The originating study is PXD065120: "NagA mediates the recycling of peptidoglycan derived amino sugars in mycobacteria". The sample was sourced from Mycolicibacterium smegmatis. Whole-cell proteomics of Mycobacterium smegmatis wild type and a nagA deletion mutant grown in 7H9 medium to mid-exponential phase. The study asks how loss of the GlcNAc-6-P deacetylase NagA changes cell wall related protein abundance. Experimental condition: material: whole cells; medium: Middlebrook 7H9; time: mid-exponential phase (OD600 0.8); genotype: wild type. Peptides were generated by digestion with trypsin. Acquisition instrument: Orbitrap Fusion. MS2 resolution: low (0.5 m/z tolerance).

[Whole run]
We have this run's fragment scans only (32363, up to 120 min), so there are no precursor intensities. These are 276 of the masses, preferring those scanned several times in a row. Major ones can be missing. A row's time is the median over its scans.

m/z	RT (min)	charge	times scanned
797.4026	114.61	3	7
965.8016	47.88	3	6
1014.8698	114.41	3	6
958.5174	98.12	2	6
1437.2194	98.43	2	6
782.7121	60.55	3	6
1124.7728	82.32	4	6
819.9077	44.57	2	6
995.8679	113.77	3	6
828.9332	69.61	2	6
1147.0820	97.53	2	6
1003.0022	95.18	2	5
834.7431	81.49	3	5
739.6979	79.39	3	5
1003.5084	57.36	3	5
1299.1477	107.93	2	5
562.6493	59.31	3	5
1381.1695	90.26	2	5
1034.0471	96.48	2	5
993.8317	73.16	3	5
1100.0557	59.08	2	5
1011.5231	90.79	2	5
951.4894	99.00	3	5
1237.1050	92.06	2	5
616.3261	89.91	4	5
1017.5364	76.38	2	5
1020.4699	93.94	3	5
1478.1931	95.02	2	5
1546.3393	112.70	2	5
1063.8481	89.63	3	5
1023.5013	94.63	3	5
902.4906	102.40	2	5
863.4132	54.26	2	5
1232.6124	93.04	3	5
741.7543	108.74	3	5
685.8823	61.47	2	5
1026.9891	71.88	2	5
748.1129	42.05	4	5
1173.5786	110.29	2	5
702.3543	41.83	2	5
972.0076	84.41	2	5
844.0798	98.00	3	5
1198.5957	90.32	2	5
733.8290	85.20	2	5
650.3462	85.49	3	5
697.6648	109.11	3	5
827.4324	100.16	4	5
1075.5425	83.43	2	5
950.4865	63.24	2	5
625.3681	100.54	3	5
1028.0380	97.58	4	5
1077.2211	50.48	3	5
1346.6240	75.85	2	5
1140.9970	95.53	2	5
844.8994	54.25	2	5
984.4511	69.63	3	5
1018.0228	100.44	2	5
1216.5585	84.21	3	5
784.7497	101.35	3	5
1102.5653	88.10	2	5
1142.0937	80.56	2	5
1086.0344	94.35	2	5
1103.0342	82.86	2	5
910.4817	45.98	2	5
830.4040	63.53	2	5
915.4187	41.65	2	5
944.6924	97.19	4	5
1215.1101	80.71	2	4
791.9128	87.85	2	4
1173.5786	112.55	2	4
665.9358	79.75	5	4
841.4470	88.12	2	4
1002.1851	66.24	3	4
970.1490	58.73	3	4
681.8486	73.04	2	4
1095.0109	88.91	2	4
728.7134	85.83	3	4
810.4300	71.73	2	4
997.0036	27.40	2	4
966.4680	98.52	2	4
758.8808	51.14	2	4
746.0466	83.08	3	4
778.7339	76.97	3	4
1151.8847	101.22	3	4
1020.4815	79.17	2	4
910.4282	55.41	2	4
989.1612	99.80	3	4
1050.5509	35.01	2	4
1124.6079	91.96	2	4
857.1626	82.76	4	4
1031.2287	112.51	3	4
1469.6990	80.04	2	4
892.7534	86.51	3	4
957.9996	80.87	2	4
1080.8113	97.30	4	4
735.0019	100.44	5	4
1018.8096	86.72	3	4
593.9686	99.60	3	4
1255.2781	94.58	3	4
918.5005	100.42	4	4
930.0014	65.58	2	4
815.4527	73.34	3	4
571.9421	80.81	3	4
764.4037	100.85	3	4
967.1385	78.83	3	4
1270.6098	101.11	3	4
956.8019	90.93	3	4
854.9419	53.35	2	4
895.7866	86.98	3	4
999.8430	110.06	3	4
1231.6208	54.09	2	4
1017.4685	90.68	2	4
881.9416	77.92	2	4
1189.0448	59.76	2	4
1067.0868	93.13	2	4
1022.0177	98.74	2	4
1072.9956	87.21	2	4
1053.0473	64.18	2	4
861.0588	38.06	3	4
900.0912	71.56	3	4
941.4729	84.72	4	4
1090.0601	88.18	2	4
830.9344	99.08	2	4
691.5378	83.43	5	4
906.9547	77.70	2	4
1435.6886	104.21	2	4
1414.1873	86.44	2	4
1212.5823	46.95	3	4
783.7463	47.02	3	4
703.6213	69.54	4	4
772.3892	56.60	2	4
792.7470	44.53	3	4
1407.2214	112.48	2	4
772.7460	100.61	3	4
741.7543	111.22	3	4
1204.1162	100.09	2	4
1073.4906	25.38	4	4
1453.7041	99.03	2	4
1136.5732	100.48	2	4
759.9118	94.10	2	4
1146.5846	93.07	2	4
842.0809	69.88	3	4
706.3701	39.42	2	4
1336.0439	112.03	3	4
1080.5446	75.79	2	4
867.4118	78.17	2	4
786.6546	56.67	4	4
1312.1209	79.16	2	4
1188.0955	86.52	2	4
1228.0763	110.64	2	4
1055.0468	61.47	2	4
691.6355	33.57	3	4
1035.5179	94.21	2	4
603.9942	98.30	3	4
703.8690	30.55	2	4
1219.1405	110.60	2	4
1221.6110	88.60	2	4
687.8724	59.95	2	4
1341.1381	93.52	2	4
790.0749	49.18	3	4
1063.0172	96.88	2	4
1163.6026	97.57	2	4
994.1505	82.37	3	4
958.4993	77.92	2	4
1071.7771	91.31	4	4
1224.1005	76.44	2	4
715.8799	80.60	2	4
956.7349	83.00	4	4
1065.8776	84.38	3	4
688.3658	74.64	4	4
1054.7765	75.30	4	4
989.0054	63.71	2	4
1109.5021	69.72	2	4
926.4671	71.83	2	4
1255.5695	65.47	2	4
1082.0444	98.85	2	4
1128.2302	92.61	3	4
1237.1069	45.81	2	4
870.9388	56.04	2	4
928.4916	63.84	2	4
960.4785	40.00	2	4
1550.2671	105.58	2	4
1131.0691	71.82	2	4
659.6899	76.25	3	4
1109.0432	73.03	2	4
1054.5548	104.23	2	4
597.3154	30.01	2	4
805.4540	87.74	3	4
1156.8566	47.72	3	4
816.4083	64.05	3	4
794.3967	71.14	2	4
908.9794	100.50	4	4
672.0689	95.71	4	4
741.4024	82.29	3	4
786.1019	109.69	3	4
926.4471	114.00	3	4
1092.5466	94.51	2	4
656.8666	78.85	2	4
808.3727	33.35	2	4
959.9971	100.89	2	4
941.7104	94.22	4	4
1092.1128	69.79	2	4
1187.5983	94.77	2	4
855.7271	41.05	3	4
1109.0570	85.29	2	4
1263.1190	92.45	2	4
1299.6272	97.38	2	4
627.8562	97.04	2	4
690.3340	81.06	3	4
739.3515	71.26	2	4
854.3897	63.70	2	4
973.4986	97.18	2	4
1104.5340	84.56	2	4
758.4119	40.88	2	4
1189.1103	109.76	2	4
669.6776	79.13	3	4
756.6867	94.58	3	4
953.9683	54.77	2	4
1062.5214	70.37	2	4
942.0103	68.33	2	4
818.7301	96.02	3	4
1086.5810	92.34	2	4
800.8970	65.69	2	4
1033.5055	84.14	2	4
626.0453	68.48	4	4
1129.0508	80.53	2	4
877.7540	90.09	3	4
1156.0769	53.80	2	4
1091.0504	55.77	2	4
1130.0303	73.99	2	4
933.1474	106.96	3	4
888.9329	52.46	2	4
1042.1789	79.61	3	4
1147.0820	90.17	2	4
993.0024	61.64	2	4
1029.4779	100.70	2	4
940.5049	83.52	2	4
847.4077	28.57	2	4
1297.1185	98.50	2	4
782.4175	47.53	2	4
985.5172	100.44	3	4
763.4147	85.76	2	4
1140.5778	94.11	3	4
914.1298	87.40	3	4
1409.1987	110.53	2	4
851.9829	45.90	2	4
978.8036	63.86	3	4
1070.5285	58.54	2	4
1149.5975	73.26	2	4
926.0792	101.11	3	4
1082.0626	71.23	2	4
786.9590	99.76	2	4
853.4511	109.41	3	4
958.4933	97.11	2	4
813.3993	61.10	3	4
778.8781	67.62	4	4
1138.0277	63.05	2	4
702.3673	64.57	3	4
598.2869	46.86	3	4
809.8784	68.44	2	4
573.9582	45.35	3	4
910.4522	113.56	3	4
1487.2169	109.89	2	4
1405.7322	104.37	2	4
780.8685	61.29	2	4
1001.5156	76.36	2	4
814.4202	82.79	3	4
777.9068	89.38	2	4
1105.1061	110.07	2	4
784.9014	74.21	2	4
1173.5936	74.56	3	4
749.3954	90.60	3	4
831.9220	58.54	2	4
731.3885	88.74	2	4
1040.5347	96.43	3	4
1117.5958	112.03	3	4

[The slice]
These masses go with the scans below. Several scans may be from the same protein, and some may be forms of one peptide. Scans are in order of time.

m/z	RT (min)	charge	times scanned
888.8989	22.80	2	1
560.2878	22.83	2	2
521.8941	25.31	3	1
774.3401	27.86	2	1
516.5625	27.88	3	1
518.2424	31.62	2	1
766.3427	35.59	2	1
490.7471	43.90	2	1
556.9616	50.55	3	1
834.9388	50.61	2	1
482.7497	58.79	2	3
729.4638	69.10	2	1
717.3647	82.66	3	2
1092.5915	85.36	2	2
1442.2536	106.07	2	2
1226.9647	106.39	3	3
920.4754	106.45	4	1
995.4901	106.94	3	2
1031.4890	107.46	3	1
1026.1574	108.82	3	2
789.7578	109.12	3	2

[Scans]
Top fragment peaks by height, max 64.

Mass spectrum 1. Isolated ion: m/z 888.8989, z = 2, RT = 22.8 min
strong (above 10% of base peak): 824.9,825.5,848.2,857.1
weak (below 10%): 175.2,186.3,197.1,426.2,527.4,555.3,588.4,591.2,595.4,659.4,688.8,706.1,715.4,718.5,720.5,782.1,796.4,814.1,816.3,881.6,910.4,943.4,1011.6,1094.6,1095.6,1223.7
Peak assignments: y1 at 175.2, y5 at 588.4, y6 at 659.4, y7 at 796.4, y8 at 910.4
Putative peptide: GRM(ox)EEM(ox)TNHAAGWVR
Confidence: highly likely, 90%
Protein: Large ribosomal subunit assembly factor BipA (typA, I7G6X1)

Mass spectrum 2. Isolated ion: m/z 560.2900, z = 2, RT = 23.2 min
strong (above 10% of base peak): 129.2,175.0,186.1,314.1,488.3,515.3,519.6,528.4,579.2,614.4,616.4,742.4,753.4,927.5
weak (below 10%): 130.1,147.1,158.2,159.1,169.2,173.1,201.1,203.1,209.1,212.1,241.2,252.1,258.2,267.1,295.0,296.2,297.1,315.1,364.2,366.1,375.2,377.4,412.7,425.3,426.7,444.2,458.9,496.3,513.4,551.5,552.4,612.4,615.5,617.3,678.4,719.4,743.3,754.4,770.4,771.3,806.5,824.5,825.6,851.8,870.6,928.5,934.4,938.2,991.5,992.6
Peak assignments: b2-NH3 at 169.2, y1 at 175.0, b2 at 186.1, b3-NH3 at 297.1, b3 at 314.1, y8²⁺ at 496.3, y4 at 579.2, b6 at 612.4, y5 at 678.4, a7 at 770.4, b8-H2O at 927.5, b8-H2O iso1 at 928.5, y7 at 934.4, y8 at 991.5, y8 iso1 at 992.6
Putative peptide: KGQQVAWM(ox)R
Confidence: almost certain, 99%
Protein: Large ribosomal subunit assembly factor BipA (typA, I7G6X1)

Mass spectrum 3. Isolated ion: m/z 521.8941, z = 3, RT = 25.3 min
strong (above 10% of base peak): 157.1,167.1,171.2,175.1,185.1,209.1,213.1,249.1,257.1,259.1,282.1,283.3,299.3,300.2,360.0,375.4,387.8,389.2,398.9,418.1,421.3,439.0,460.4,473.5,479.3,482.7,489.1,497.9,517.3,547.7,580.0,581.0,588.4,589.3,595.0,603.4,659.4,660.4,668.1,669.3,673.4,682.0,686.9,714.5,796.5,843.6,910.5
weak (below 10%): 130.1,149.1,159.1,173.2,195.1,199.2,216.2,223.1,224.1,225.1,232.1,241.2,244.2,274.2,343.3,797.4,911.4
Against scan 1, the neutral mass is about 213.12 Da lighter. The peaks in common include that scan's y1, y5, y6, y7 and y8.
Peak assignments: immonium W at 159.1, y1 at 175.1, a2 at 249.1, b2-H2O at 259.1, y2 at 274.2, y7²⁺ at 398.9, y3 at 460.4, y4 at 517.3, y10²⁺ at 580.0, y5 at 588.4, y5 iso1 at 589.3, y6 at 659.4, y6 iso1 at 660.4, y7 at 796.5, y7 iso1 at 797.4, y8 at 910.5, y8 iso1 at 911.4
Putative peptide: M(ox)EEM(ox)TNHAAGWVR
Confidence: almost certain, 99%
Protein: Large ribosomal subunit assembly factor BipA (typA, I7G6X1)

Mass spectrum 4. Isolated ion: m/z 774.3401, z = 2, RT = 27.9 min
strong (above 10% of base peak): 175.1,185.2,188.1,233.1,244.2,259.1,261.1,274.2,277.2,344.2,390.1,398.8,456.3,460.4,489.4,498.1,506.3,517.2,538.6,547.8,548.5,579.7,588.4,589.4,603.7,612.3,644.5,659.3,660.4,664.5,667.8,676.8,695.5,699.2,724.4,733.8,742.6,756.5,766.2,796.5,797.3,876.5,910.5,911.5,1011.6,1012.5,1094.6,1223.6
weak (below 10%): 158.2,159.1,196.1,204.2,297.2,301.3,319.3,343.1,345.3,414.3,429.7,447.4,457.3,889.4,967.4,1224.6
Against scan 3, this peptide measures about 15.99 Da lighter. The peaks in common include that scan's y2, y3, y4, y5, y6, y7, y7²⁺ and y8.
Peak assignments: y1-NH3 at 158.2, immonium W at 159.1, y1 at 175.1, a2 at 233.1, b2 at 261.1, y2 at 274.2, b3 at 390.1, y7²⁺ at 398.8, y8-NH3²⁺ at 447.4, y3 at 460.4, y9²⁺ at 506.3, y4 at 517.2, y5 at 588.4, y5 iso1 at 589.4, y11²⁺ at 644.5, y6 at 659.3, y6 iso1 at 660.4, y7 at 796.5, y7 iso1 at 797.3, b7 at 889.4, y8 at 910.5, y8 iso1 at 911.5, y9 at 1011.6, y9 iso1 at 1012.5
Putative peptide: MEEM(ox)TNHAAGWVR
Confidence: almost certain, 99%
Protein: Large ribosomal subunit assembly factor BipA (typA, I7G6X1)

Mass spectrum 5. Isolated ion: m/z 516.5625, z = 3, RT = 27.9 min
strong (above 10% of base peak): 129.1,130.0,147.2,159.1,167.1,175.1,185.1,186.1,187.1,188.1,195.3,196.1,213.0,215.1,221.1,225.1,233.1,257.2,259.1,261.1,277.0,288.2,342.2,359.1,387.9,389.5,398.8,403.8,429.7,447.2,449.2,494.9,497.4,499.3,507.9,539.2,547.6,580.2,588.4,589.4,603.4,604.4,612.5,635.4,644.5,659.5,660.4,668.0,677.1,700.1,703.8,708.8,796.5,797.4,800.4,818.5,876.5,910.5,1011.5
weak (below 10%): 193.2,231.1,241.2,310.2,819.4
The same neutral mass as scan 4, at another charge and at about the same time. Recurring here: that scan's y1, y5, y6, y7, y7²⁺, y8, y9 and y11²⁺.
Peak assignments: immonium W at 159.1, y1 at 175.1, a2 at 233.1, y2-NH3 at 257.2, b2 at 261.1, y7²⁺ at 398.8, y4-H2O at 499.3, y10²⁺ at 580.2, y5 at 588.4, y5 iso1 at 589.4, y11²⁺ at 644.5, y6 at 659.5, y6 iso1 at 660.4, y12²⁺ at 708.8, y7 at 796.5, y7 iso1 at 797.4, y8 at 910.5, y9 at 1011.5
Putative peptide: MEEM(ox)TNHAAGWVR
Confidence: almost certain, 98%
Protein: Large ribosomal subunit assembly factor BipA (typA, I7G6X1)

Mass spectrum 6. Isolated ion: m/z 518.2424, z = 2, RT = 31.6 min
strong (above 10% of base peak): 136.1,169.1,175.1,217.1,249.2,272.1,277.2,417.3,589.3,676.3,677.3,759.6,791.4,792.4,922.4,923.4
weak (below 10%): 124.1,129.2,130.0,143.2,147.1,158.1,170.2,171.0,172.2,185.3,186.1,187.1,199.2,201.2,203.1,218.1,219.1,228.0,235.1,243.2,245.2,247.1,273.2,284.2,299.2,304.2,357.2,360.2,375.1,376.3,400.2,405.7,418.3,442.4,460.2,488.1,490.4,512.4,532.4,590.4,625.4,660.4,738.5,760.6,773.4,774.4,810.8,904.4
Peak assignments: y1-NH3 at 158.1, y1 at 175.1, a2 at 217.1, b2 at 245.2, y2 at 304.2, b3 at 360.2, y3-NH3 at 400.2, y3 at 417.3, y3 iso1 at 418.3, y4 at 532.4, y5 at 589.3, y5 iso1 at 590.4, y6 at 676.3, y6 iso1 at 677.3, y7-H2O at 773.4, y7 at 791.4, y7 iso1 at 792.4, y8-H2O at 904.4, y8 at 922.4, y8 iso1 at 923.4
Putative peptide: IMDSGDLER
Confidence: almost certain, 99%
Protein: Large ribosomal subunit assembly factor BipA (typA, I7G6X1)

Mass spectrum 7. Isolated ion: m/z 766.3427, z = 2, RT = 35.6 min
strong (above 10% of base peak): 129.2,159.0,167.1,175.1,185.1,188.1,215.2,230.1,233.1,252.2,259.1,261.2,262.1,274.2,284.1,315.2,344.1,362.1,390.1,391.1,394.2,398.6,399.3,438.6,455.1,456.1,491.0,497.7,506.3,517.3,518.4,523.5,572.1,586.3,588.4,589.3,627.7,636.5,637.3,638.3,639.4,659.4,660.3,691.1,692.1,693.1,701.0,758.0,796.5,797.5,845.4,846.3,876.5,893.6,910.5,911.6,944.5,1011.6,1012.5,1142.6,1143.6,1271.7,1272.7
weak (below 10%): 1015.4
Relative to scan 4, the neutral mass is about 15.99 Da lighter. Shared peaks include scan 4's y2, y4, y5, y6, y7, y8, y9 and y9²⁺. Moved by the same mass, divided by the ion's charge: scan 4's y11²⁺ to 636.5.
Peak assignments: y1 at 175.1, a2 at 233.1, b2 at 261.2, y2 at 274.2, b3 at 390.1, b3 iso1 at 391.1, y8²⁺ at 456.1, y9²⁺ at 506.3, y4 at 517.3, y10²⁺ at 572.1, y5 at 588.4, y5 iso1 at 589.3, y11²⁺ at 636.5, y6 at 659.4, y6 iso1 at 660.3, y12²⁺ at 701.0, y7 at 796.5, y7 iso1 at 797.5, y8 at 910.5, y8 iso1 at 911.6, b8 at 944.5, y9 at 1011.6, y9 iso1 at 1012.5, b9 at 1015.4, y10 at 1142.6, y10 iso1 at 1143.6, y11 at 1271.7, y11 iso1 at 1272.7
Putative peptide: MEEMTNHAAGWVR
Confidence: almost certain, 99%
Protein: Large ribosomal subunit assembly factor BipA (typA, I7G6X1)

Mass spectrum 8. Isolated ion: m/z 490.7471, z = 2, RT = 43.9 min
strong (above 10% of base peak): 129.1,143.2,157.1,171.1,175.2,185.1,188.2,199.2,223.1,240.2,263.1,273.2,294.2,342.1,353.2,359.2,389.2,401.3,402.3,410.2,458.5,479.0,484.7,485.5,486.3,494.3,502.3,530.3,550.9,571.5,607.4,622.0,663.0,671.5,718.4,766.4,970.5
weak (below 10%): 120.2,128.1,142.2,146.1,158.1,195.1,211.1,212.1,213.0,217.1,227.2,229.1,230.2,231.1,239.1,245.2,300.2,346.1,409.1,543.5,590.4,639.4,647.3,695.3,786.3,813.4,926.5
Peak assignments: y1-H2O at 157.1, y1 at 175.2, b2 at 263.1, y3-NH3 at 342.1, y3 at 359.2, b3 at 410.2, y4 at 458.5, y5 at 571.5, y6 at 718.4
Putative peptide: M(ox)DFIVPSR
Confidence: almost certain, 99%
Protein: Large ribosomal subunit assembly factor BipA (typA, I7G6X1)

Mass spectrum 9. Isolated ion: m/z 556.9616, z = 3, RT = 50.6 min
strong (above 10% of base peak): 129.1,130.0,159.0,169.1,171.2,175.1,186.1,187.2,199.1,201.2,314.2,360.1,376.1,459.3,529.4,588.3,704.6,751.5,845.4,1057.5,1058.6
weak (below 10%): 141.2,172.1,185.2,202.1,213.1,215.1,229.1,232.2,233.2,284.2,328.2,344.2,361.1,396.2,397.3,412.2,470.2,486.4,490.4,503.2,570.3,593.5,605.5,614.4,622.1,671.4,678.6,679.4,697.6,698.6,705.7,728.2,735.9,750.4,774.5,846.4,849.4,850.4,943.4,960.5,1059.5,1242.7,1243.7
Peak assignments: immonium W at 159.0, a2 at 171.2, y1 at 175.1, b2 at 199.1, y2-NH3 at 215.1, y2 at 232.2, b3 at 314.2, y3 at 360.1, y4 at 459.3, y9²⁺ at 529.4, y5-H2O at 570.3, y5 at 588.3, y10²⁺ at 593.5, y11²⁺ at 622.1, y12²⁺ at 678.6, y13²⁺ at 735.9, y6 at 774.5, y7 at 845.4, y7 iso1 at 846.4, y8-NH3 at 943.4, y8 at 960.5, y9 at 1057.5, y9 iso1 at 1058.6, y11 at 1242.7, y11 iso1 at 1243.7
Putative peptide: VVDIGKPDAWEVQGR
Confidence: almost certain, 99%
Protein: Large ribosomal subunit assembly factor BipA (typA, I7G6X1)

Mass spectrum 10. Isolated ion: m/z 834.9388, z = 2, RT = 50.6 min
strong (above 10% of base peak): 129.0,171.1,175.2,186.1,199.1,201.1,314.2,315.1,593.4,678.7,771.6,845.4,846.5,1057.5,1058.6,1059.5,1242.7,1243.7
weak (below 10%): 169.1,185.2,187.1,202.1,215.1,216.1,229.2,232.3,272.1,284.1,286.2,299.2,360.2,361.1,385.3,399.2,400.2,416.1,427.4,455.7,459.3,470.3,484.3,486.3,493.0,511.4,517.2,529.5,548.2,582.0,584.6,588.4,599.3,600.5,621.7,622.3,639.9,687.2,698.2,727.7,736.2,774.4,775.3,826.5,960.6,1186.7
The same neutral mass as scan 9, at another charge and at about the same time. The peaks in common include scan 9's y7, y8, y9, y9²⁺, y10²⁺, y11, y12²⁺ and y13²⁺.
Peak assignments: a2 at 171.1, y1 at 175.2, b2 at 199.1, y2-NH3 at 215.1, a3 at 286.2, b3 at 314.2, y3 at 360.2, a4 at 399.2, y4 at 459.3, b5 at 484.3, y9²⁺ at 529.5, y5 at 588.4, y10²⁺ at 593.4, y12²⁺ at 678.7, y13²⁺ at 736.2, y6 at 774.4, y6 iso1 at 775.3, y7 at 845.4, y7 iso1 at 846.5, y8 at 960.6, y9 at 1057.5, y9 iso1 at 1058.6, y11 at 1242.7, y11 iso1 at 1243.7
Putative peptide: VVDIGKPDAWEVQGR
Confidence: almost certain, 99%
Protein: Large ribosomal subunit assembly factor BipA (typA, I7G6X1)

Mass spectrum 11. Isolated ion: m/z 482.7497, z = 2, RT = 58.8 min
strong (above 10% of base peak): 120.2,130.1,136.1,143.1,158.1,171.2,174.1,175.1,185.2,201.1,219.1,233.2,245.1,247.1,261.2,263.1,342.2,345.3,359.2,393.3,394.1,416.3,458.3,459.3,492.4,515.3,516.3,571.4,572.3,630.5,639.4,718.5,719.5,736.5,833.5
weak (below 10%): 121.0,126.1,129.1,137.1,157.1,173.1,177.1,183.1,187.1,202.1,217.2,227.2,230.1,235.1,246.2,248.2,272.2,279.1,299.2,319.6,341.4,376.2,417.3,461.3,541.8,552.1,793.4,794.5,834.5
Against scan 8, this peptide measures about 15.99 Da lighter. The peaks in common include scan 8's y1, y3, y4, y5 and y6. Moved by the same mass: that scan's b2 to 247.1, b3 to 394.1.
Peak assignments: immonium F at 120.2, y1-H2O at 157.1, y1-NH3 at 158.1, y1 at 175.1, a2 at 219.1, b2 at 247.1, y3-NH3 at 342.2, y3 at 359.2, b3-H2O at 376.2, b3 at 394.1, y4 at 458.3, y4 iso1 at 459.3, y5 at 571.4, y5 iso1 at 572.3, y6 at 718.5, y6 iso1 at 719.5, y7 at 833.5, y7 iso1 at 834.5
Putative peptide: MDFIVPSR
Confidence: almost certain, 99%
Protein: Large ribosomal subunit assembly factor BipA (typA, I7G6X1)

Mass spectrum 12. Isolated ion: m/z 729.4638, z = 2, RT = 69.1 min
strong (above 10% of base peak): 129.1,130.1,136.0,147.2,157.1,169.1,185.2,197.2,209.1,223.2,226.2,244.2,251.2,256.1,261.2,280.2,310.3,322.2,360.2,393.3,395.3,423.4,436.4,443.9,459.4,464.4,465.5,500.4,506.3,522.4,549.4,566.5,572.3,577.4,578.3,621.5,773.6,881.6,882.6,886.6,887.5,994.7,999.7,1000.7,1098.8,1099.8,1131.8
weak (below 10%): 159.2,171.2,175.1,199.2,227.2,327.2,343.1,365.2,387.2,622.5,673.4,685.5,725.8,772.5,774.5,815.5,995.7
Peak assignments: y1-H2O at 129.1, y1 at 147.2, a2 at 157.1, b2 at 185.2, y2-NH3 at 244.2, b3 at 256.1, y2 at 261.2, b4 at 327.2, y3 at 360.2, b8²⁺ at 387.2, b9²⁺ at 443.9, y4 at 459.4, b5 at 464.4, b5 iso1 at 465.5, b10²⁺ at 500.4, a6 at 549.4, y10²⁺ at 566.5, y5 at 572.3, b6 at 577.4, b6 iso1 at 578.3, y6 at 685.5, b8 at 773.6, b8 iso1 at 774.5, y8 at 881.6, y8 iso1 at 882.6, b9 at 886.6, b9 iso1 at 887.5, y9 at 994.7, y9 iso1 at 995.7, b10 at 999.7, b10 iso1 at 1000.7, b11 at 1098.8, b11 iso1 at 1099.8, y10 at 1131.8
Putative peptide: ALAAHLPVILVVNK
Confidence: almost certain, 99%
Protein: Large ribosomal subunit assembly factor BipA (typA, I7G6X1)

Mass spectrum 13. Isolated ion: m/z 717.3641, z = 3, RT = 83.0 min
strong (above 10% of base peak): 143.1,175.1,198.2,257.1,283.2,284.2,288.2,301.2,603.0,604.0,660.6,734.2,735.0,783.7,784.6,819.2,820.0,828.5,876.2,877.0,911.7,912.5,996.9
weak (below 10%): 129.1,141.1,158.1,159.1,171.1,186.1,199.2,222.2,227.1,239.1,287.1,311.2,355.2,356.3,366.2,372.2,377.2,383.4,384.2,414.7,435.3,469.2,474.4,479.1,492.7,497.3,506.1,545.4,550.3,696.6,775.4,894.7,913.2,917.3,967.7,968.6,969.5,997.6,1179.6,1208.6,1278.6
Peak assignments: b2-H2O at 141.1, y1-NH3 at 158.1, y1 at 175.1, b3-H2O at 198.2, y2 at 288.2, a4 at 301.2, b4-H2O at 311.2, y6²⁺ at 366.2, a5 at 372.2, y7²⁺ at 414.7, y4 at 474.4, b6-NH3 at 497.3, y5 at 545.4, y10²⁺ at 603.0, y11²⁺ at 660.6, y12²⁺ at 734.2, y13²⁺ at 783.7, y14²⁺ at 819.2, y7 at 828.5, y15²⁺ at 876.2, y16²⁺ at 911.7, y18²⁺ at 996.9
Putative peptide: GTGIANAVFDGYRPWAGEIR
Confidence: almost certain, 99%
Protein: Large ribosomal subunit assembly factor BipA (typA, I7G6X1)

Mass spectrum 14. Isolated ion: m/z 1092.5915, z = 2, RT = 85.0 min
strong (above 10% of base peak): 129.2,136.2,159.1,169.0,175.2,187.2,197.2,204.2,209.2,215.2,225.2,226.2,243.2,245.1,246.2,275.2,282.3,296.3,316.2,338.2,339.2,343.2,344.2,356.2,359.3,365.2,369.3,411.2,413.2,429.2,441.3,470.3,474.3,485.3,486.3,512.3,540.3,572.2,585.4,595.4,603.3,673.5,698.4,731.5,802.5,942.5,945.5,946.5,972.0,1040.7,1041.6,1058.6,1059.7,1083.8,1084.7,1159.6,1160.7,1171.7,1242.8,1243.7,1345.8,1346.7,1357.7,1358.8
Peak assignments: a2 at 187.2, b2-H2O at 197.2, y2 at 204.2, b2 at 215.2, y3 at 275.2, b3-H2O at 296.3, b4-H2O at 411.2, b4 at 429.2, y5 at 485.3, y5 iso1 at 486.3, b5-H2O at 540.3, y6 at 572.2, y7 at 673.5, a7 at 698.4, y10 at 945.5, y10 iso1 at 946.5, y11 at 1058.6, y11 iso1 at 1059.7, parent-H2O²⁺ at 1083.8, y12 at 1159.6, y12 iso1 at 1160.7, y14 at 1345.8, y14 iso1 at 1346.7
Putative peptide: ITVDEPAISVTIGTNTSPLAGK
Confidence: almost certain, 99%
Protein: Large ribosomal subunit assembly factor BipA (typA, I7G6X1)

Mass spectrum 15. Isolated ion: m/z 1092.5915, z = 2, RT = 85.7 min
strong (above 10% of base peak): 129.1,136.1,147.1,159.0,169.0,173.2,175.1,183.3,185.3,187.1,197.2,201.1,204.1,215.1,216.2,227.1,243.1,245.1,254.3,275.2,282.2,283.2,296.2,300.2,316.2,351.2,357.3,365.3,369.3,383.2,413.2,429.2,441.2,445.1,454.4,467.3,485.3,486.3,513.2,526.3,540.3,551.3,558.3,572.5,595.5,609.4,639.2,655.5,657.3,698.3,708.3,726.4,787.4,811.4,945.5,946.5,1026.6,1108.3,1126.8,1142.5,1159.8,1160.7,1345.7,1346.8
The same precursor as scan 14. Recurring here: that scan's b4, y2, y3, y5, y6, y10, y12 and y14.
Peak assignments: y1-H2O at 129.1, y1 at 147.1, a2 at 187.1, b2-H2O at 197.2, y2 at 204.1, b2 at 215.1, y3 at 275.2, b3-H2O at 296.2, b4 at 429.2, y5-H2O at 467.3, y5 at 485.3, y5 iso1 at 486.3, b5-H2O at 540.3, b5 at 558.3, y6 at 572.5, a7 at 698.3, b7-H2O at 708.3, b7 at 726.4, y8 at 787.4, a8 at 811.4, y10 at 945.5, y10 iso1 at 946.5, y12 at 1159.8, y12 iso1 at 1160.7, y14 at 1345.7
Putative peptide: ITVDEPAISVTIGTNTSPLAGK
Confidence: almost certain, 99%
Protein: Large ribosomal subunit assembly factor BipA (typA, I7G6X1)

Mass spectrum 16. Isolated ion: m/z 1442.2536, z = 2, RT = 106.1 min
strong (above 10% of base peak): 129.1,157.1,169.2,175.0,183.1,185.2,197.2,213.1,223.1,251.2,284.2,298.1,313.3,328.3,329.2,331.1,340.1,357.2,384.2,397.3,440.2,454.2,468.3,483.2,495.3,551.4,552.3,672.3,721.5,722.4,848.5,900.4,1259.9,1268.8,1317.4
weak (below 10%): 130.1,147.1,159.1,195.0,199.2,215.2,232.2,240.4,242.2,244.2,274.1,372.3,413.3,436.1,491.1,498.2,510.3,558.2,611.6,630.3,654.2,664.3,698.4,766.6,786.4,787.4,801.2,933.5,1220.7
Peak assignments: y1-H2O at 157.1, y1 at 175.0, y2-NH3 at 215.2, a2 at 223.1, y2 at 232.2, b2 at 251.2, y3-NH3 at 328.3, b6-H2O at 611.6, y7 at 721.5, b8 at 801.2, y25²⁺ at 1268.8, y26²⁺ at 1317.4
Putative peptide: HIPPPSGDPEAPLQALVTNLDASAFLGR
Confidence: about even, 60%
Protein: Large ribosomal subunit assembly factor BipA (typA, I7G6X1), if the peptide is right

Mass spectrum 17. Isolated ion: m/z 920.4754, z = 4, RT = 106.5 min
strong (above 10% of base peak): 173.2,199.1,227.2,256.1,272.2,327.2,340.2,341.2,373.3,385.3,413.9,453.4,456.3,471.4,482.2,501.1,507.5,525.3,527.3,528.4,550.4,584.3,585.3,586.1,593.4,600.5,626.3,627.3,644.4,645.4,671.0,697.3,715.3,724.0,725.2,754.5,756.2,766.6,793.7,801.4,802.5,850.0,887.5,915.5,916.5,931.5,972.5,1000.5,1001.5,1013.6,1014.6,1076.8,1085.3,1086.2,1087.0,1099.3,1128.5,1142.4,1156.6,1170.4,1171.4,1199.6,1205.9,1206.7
Peak assignments: b2 at 173.2, b3-H2O at 256.1, y2 at 272.2, b4-H2O at 327.2, y3 at 385.3, y4 at 456.3, y9²⁺ at 507.5, b6-H2O at 527.3, b12²⁺ at 550.4, b13²⁺ at 586.1, y5 at 593.4, y11²⁺ at 600.5, b7-H2O at 626.3, b7-H2O iso1 at 627.3, b7 at 644.4, b8-H2O at 697.3, b8 at 715.3, y20³⁺ at 724.0, y7 at 801.4, y7 iso1 at 802.5, y16²⁺ at 850.0, b10 at 887.5, y17²⁺ at 915.5, y8 at 916.5, a11 or y18²⁺ at 972.5, b11 at 1000.5, b11 iso1 at 1001.5, y9 at 1013.6, y9 iso1 at 1014.6, y20²⁺ at 1085.3, y10 at 1128.5, y22²⁺ at 1170.4, y11 at 1199.6, y23²⁺ at 1205.9
Putative peptide: TATAEAVAGDIVAVAGIPEIMIGDTLADPDHAHALPR
Confidence: almost certain, 99%
Protein: Large ribosomal subunit assembly factor BipA (typA, I7G6X1)

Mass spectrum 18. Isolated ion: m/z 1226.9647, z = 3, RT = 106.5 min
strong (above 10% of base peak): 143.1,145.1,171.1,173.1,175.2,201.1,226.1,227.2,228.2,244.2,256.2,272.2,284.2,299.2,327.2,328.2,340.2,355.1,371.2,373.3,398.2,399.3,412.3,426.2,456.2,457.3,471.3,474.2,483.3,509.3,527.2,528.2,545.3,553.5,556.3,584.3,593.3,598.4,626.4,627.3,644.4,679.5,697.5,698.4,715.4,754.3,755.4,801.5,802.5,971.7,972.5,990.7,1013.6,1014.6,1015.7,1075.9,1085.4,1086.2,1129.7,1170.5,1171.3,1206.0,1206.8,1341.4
The same neutral mass as scan 17, in a different charge state and at about the same time. Recurring here: that scan's b7, b8, y2, y5, y7, y9, y20²⁺ and y23²⁺.
Peak assignments: a2 at 145.1, b2 at 173.1, y1 at 175.2, b3-H2O at 256.2, y2 at 272.2, b4-H2O at 327.2, y4 or b5-H2O at 456.2, b5 at 474.2, b6-H2O at 527.2, b6 at 545.3, y5 at 593.3, b7-H2O at 626.4, b7-H2O iso1 at 627.3, b7 at 644.4, b8 at 715.4, b9-H2O at 754.3, y7 at 801.5, y7 iso1 at 802.5, y18²⁺ or a11 at 972.5, y9 at 1013.6, y9 iso1 at 1014.6, y20²⁺ at 1085.4, y23²⁺ at 1206.0
Putative peptide: TATAEAVAGDIVAVAGIPEIMIGDTLADPDHAHALPR
Confidence: highly likely, 90%
Protein: Large ribosomal subunit assembly factor BipA (typA, I7G6X1)

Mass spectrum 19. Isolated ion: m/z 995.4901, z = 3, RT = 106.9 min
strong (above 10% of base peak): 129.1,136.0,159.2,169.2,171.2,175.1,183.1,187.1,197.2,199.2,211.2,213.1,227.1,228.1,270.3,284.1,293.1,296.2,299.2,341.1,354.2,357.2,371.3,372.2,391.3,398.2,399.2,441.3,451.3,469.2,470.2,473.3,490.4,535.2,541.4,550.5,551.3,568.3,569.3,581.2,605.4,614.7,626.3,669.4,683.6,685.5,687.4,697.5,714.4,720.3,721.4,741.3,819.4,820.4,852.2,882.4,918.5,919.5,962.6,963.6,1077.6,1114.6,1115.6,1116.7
Peak assignments: b2 at 129.1, b4 at 299.2, y3 at 391.3, b6-H2O at 469.2, y4-NH3 at 473.3, y4 at 490.4, b7-H2O at 568.3, y5 at 605.4, b8 at 714.4, y15²⁺ at 852.2, b10 at 882.4, y8 at 962.6, y8 iso1 at 963.6, y9 at 1077.6
Putative peptide: AGVASTVQPADGEVPEGDNLDPLFDVLMK
Confidence: highly likely, 90%
Protein: Large ribosomal subunit assembly factor BipA (typA, I7G6X1)

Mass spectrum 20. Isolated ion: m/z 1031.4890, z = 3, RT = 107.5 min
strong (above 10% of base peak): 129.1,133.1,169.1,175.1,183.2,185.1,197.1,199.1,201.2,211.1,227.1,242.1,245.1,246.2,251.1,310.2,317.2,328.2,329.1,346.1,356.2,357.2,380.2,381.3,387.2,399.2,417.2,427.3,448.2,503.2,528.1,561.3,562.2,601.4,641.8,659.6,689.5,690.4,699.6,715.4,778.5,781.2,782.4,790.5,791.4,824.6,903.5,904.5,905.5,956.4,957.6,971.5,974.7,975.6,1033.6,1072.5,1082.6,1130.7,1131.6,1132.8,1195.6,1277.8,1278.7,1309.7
Peak assignments: y1 at 175.1, y2 at 246.2, b2 at 251.1, y3 at 317.2, b3 at 380.2, y4 at 448.2, y5 at 561.3, y6 at 689.5, y6 iso1 at 690.4, y7 at 790.5, y7 iso1 at 791.4, y8 at 903.5, b8 at 971.5, y9 at 974.7, b9 at 1072.5, y11 at 1130.7, y11 iso1 at 1131.6, y12 at 1277.8
Putative peptide: LHEPFEAM(ox)TIDC(cam)PEEFVGAITQLMAAR
Confidence: almost certain, 98%
Protein: Large ribosomal subunit assembly factor BipA (typA, I7G6X1)

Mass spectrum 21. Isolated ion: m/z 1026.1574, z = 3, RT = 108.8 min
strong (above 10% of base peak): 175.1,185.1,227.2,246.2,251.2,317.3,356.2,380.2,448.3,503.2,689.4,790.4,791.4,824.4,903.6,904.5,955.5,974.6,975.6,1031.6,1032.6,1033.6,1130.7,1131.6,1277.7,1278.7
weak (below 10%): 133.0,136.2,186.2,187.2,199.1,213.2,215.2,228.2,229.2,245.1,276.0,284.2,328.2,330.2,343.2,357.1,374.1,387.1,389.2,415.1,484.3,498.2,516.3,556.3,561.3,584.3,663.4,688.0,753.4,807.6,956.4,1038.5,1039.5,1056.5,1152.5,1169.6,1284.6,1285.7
Against scan 20, the neutral mass is about 15.99 Da lighter. Shared peaks include scan 20's y4, y5, y6, y7, y8, y9, y11 and y12. Moved by the same mass: that scan's b8 to 955.5, b9 to 1056.5.
Peak assignments: y1 at 175.1, y2 at 246.2, b2 at 251.2, y3 at 317.3, b3 at 380.2, y4 at 448.3, y10²⁺ at 516.3, y5 at 561.3, y6 at 689.4, b6 at 753.4, y7 at 790.4, y7 iso1 at 791.4, b7 at 824.4, y8 at 903.6, y8 iso1 at 904.5, b8 at 955.5, b8 iso1 at 956.4, y9 at 974.6, y9 iso1 at 975.6, y10 at 1031.6, y10 iso1 at 1032.6, b9-H2O at 1038.5, b9 at 1056.5, y11 at 1130.7, y11 iso1 at 1131.6, b10 at 1169.6, y12 at 1277.7, y12 iso1 at 1278.7, b11 at 1284.6, b11 iso1 at 1285.7
Putative peptide: LHEPFEAMTIDC(cam)PEEFVGAITQLMAAR
Confidence: almost certain, 99%
Protein: Large ribosomal subunit assembly factor BipA (typA, I7G6X1)

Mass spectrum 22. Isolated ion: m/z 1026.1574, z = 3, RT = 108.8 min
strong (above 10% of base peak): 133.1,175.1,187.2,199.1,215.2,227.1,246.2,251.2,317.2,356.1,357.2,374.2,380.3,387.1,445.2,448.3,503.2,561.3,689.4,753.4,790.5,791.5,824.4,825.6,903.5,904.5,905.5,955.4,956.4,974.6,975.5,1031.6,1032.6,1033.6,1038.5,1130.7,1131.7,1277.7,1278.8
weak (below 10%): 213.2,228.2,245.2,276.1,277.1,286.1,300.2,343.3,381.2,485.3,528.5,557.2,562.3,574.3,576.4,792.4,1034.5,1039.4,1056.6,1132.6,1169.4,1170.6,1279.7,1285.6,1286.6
The same precursor as scan 21 and at about the same time. Shared peaks include scan 21's y5, y6, y7, y8, y9, y10, y11 and y12.
Peak assignments: y1 at 175.1, y2 at 246.2, b2 at 251.2, y3-NH3 at 300.2, y3 at 317.2, b3 at 380.3, y4 at 448.3, y5 at 561.3, y5 iso1 at 562.3, y6 at 689.4, b6 at 753.4, y7 at 790.5, y7 iso1 at 791.5, b7 at 824.4, y8 at 903.5, y8 iso1 at 904.5, b8 at 955.4, y9 at 974.6, y10 at 1031.6, y10 iso1 at 1032.6, b9-H2O at 1038.5, b9-H2O iso1 at 1039.4, b9 at 1056.6, y11 at 1130.7, y11 iso1 at 1131.7, y12 at 1277.7
Putative peptide: LHEPFEAMTIDC(cam)PEEFVGAITQLMAAR
Confidence: almost certain, 99%
Protein: Large ribosomal subunit assembly factor BipA (typA, I7G6X1)

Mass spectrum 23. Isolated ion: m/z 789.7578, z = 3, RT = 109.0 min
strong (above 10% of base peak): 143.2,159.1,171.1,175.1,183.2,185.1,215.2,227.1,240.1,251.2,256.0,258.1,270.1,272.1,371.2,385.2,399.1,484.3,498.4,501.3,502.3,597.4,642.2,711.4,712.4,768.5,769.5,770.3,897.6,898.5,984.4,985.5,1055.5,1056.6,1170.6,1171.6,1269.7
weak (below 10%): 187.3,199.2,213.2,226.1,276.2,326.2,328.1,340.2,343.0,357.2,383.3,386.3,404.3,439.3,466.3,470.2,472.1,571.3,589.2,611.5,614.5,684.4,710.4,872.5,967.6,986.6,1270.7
Peak assignments: a2 at 143.2, b2 at 171.1, y1 at 175.1, b3-H2O at 240.1, y4²⁺ at 251.2, b3 at 258.1, y2 at 276.2, y3 at 404.3, b5-H2O at 470.2, y4-NH3 or b10-H2O²⁺ at 484.3, y4 at 501.3, y4 iso1 at 502.3, y5-NH3 at 597.4, y5 at 614.5, b7-H2O at 642.2, y6 at 711.4, y6 iso1 at 712.4, y7 at 768.5, y7 iso1 at 769.5, b9 at 872.5, y8 at 897.6, y8 iso1 at 898.5, b10-H2O or y9-NH3 at 967.6, y9 at 984.4, b10 at 985.5, b10 iso1 at 986.6, y10 at 1055.5, y10 iso1 at 1056.6, y11 at 1170.6, y11 iso1 at 1171.6, y12 at 1269.7, y12 iso1 at 1270.7
Putative peptide: GLSMVDGVLLLVDASEGPLPQTR
Confidence: almost certain, 99%
Protein: Large ribosomal subunit assembly factor BipA (typA, I7G6X1)

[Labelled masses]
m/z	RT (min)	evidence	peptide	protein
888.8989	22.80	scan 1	GRM(ox)EEM(ox)TNHAAGWVR	typA
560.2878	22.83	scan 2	KGQQVAWM(ox)R	typA
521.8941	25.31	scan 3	M(ox)EEM(ox)TNHAAGWVR	typA
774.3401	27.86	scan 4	MEEM(ox)TNHAAGWVR	typA
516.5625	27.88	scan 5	MEEM(ox)TNHAAGWVR	typA
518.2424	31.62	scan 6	IMDSGDLER	typA
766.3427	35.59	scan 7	MEEMTNHAAGWVR	typA
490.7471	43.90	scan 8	M(ox)DFIVPSR	typA
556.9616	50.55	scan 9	VVDIGKPDAWEVQGR	typA
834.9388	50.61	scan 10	VVDIGKPDAWEVQGR	typA
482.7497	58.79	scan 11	MDFIVPSR	typA
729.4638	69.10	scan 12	ALAAHLPVILVVNK	typA
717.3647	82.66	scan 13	GTGIANAVFDGYRPWAGEIR	typA
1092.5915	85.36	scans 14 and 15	ITVDEPAISVTIGTNTSPLAGK	typA
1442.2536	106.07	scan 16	HIPPPSGDPEAPLQALVTNLDASAFLGR (uncertain)	typA, if the peptide is right
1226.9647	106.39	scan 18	TATAEAVAGDIVAVAGIPEIMIGDTLADPDHAHALPR	typA
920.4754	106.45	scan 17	TATAEAVAGDIVAVAGIPEIMIGDTLADPDHAHALPR	typA
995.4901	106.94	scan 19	AGVASTVQPADGEVPEGDNLDPLFDVLMK	typA
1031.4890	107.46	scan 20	LHEPFEAM(ox)TIDC(cam)PEEFVGAITQLMAAR	typA
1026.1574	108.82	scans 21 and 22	LHEPFEAMTIDC(cam)PEEFVGAITQLMAAR	typA
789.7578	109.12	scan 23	GLSMVDGVLLLVDASEGPLPQTR	typA

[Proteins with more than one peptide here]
- Scans 1, 2, 3, 4, 5, 6, 7, 8, 9, 10, 11, 12, 13, 14, 15, 17, 18, 19, 20, 21, 22 and 23: 13 peptides of Large ribosomal subunit assembly factor BipA (typA, I7G6X1). These scans cover residues 45-53, 96-118, 124-137, 186-214, 255-263, 288-346, 373-387, 422-448, 450-472 and 487-506 of its 633 residues. Scan 16 may belong here too.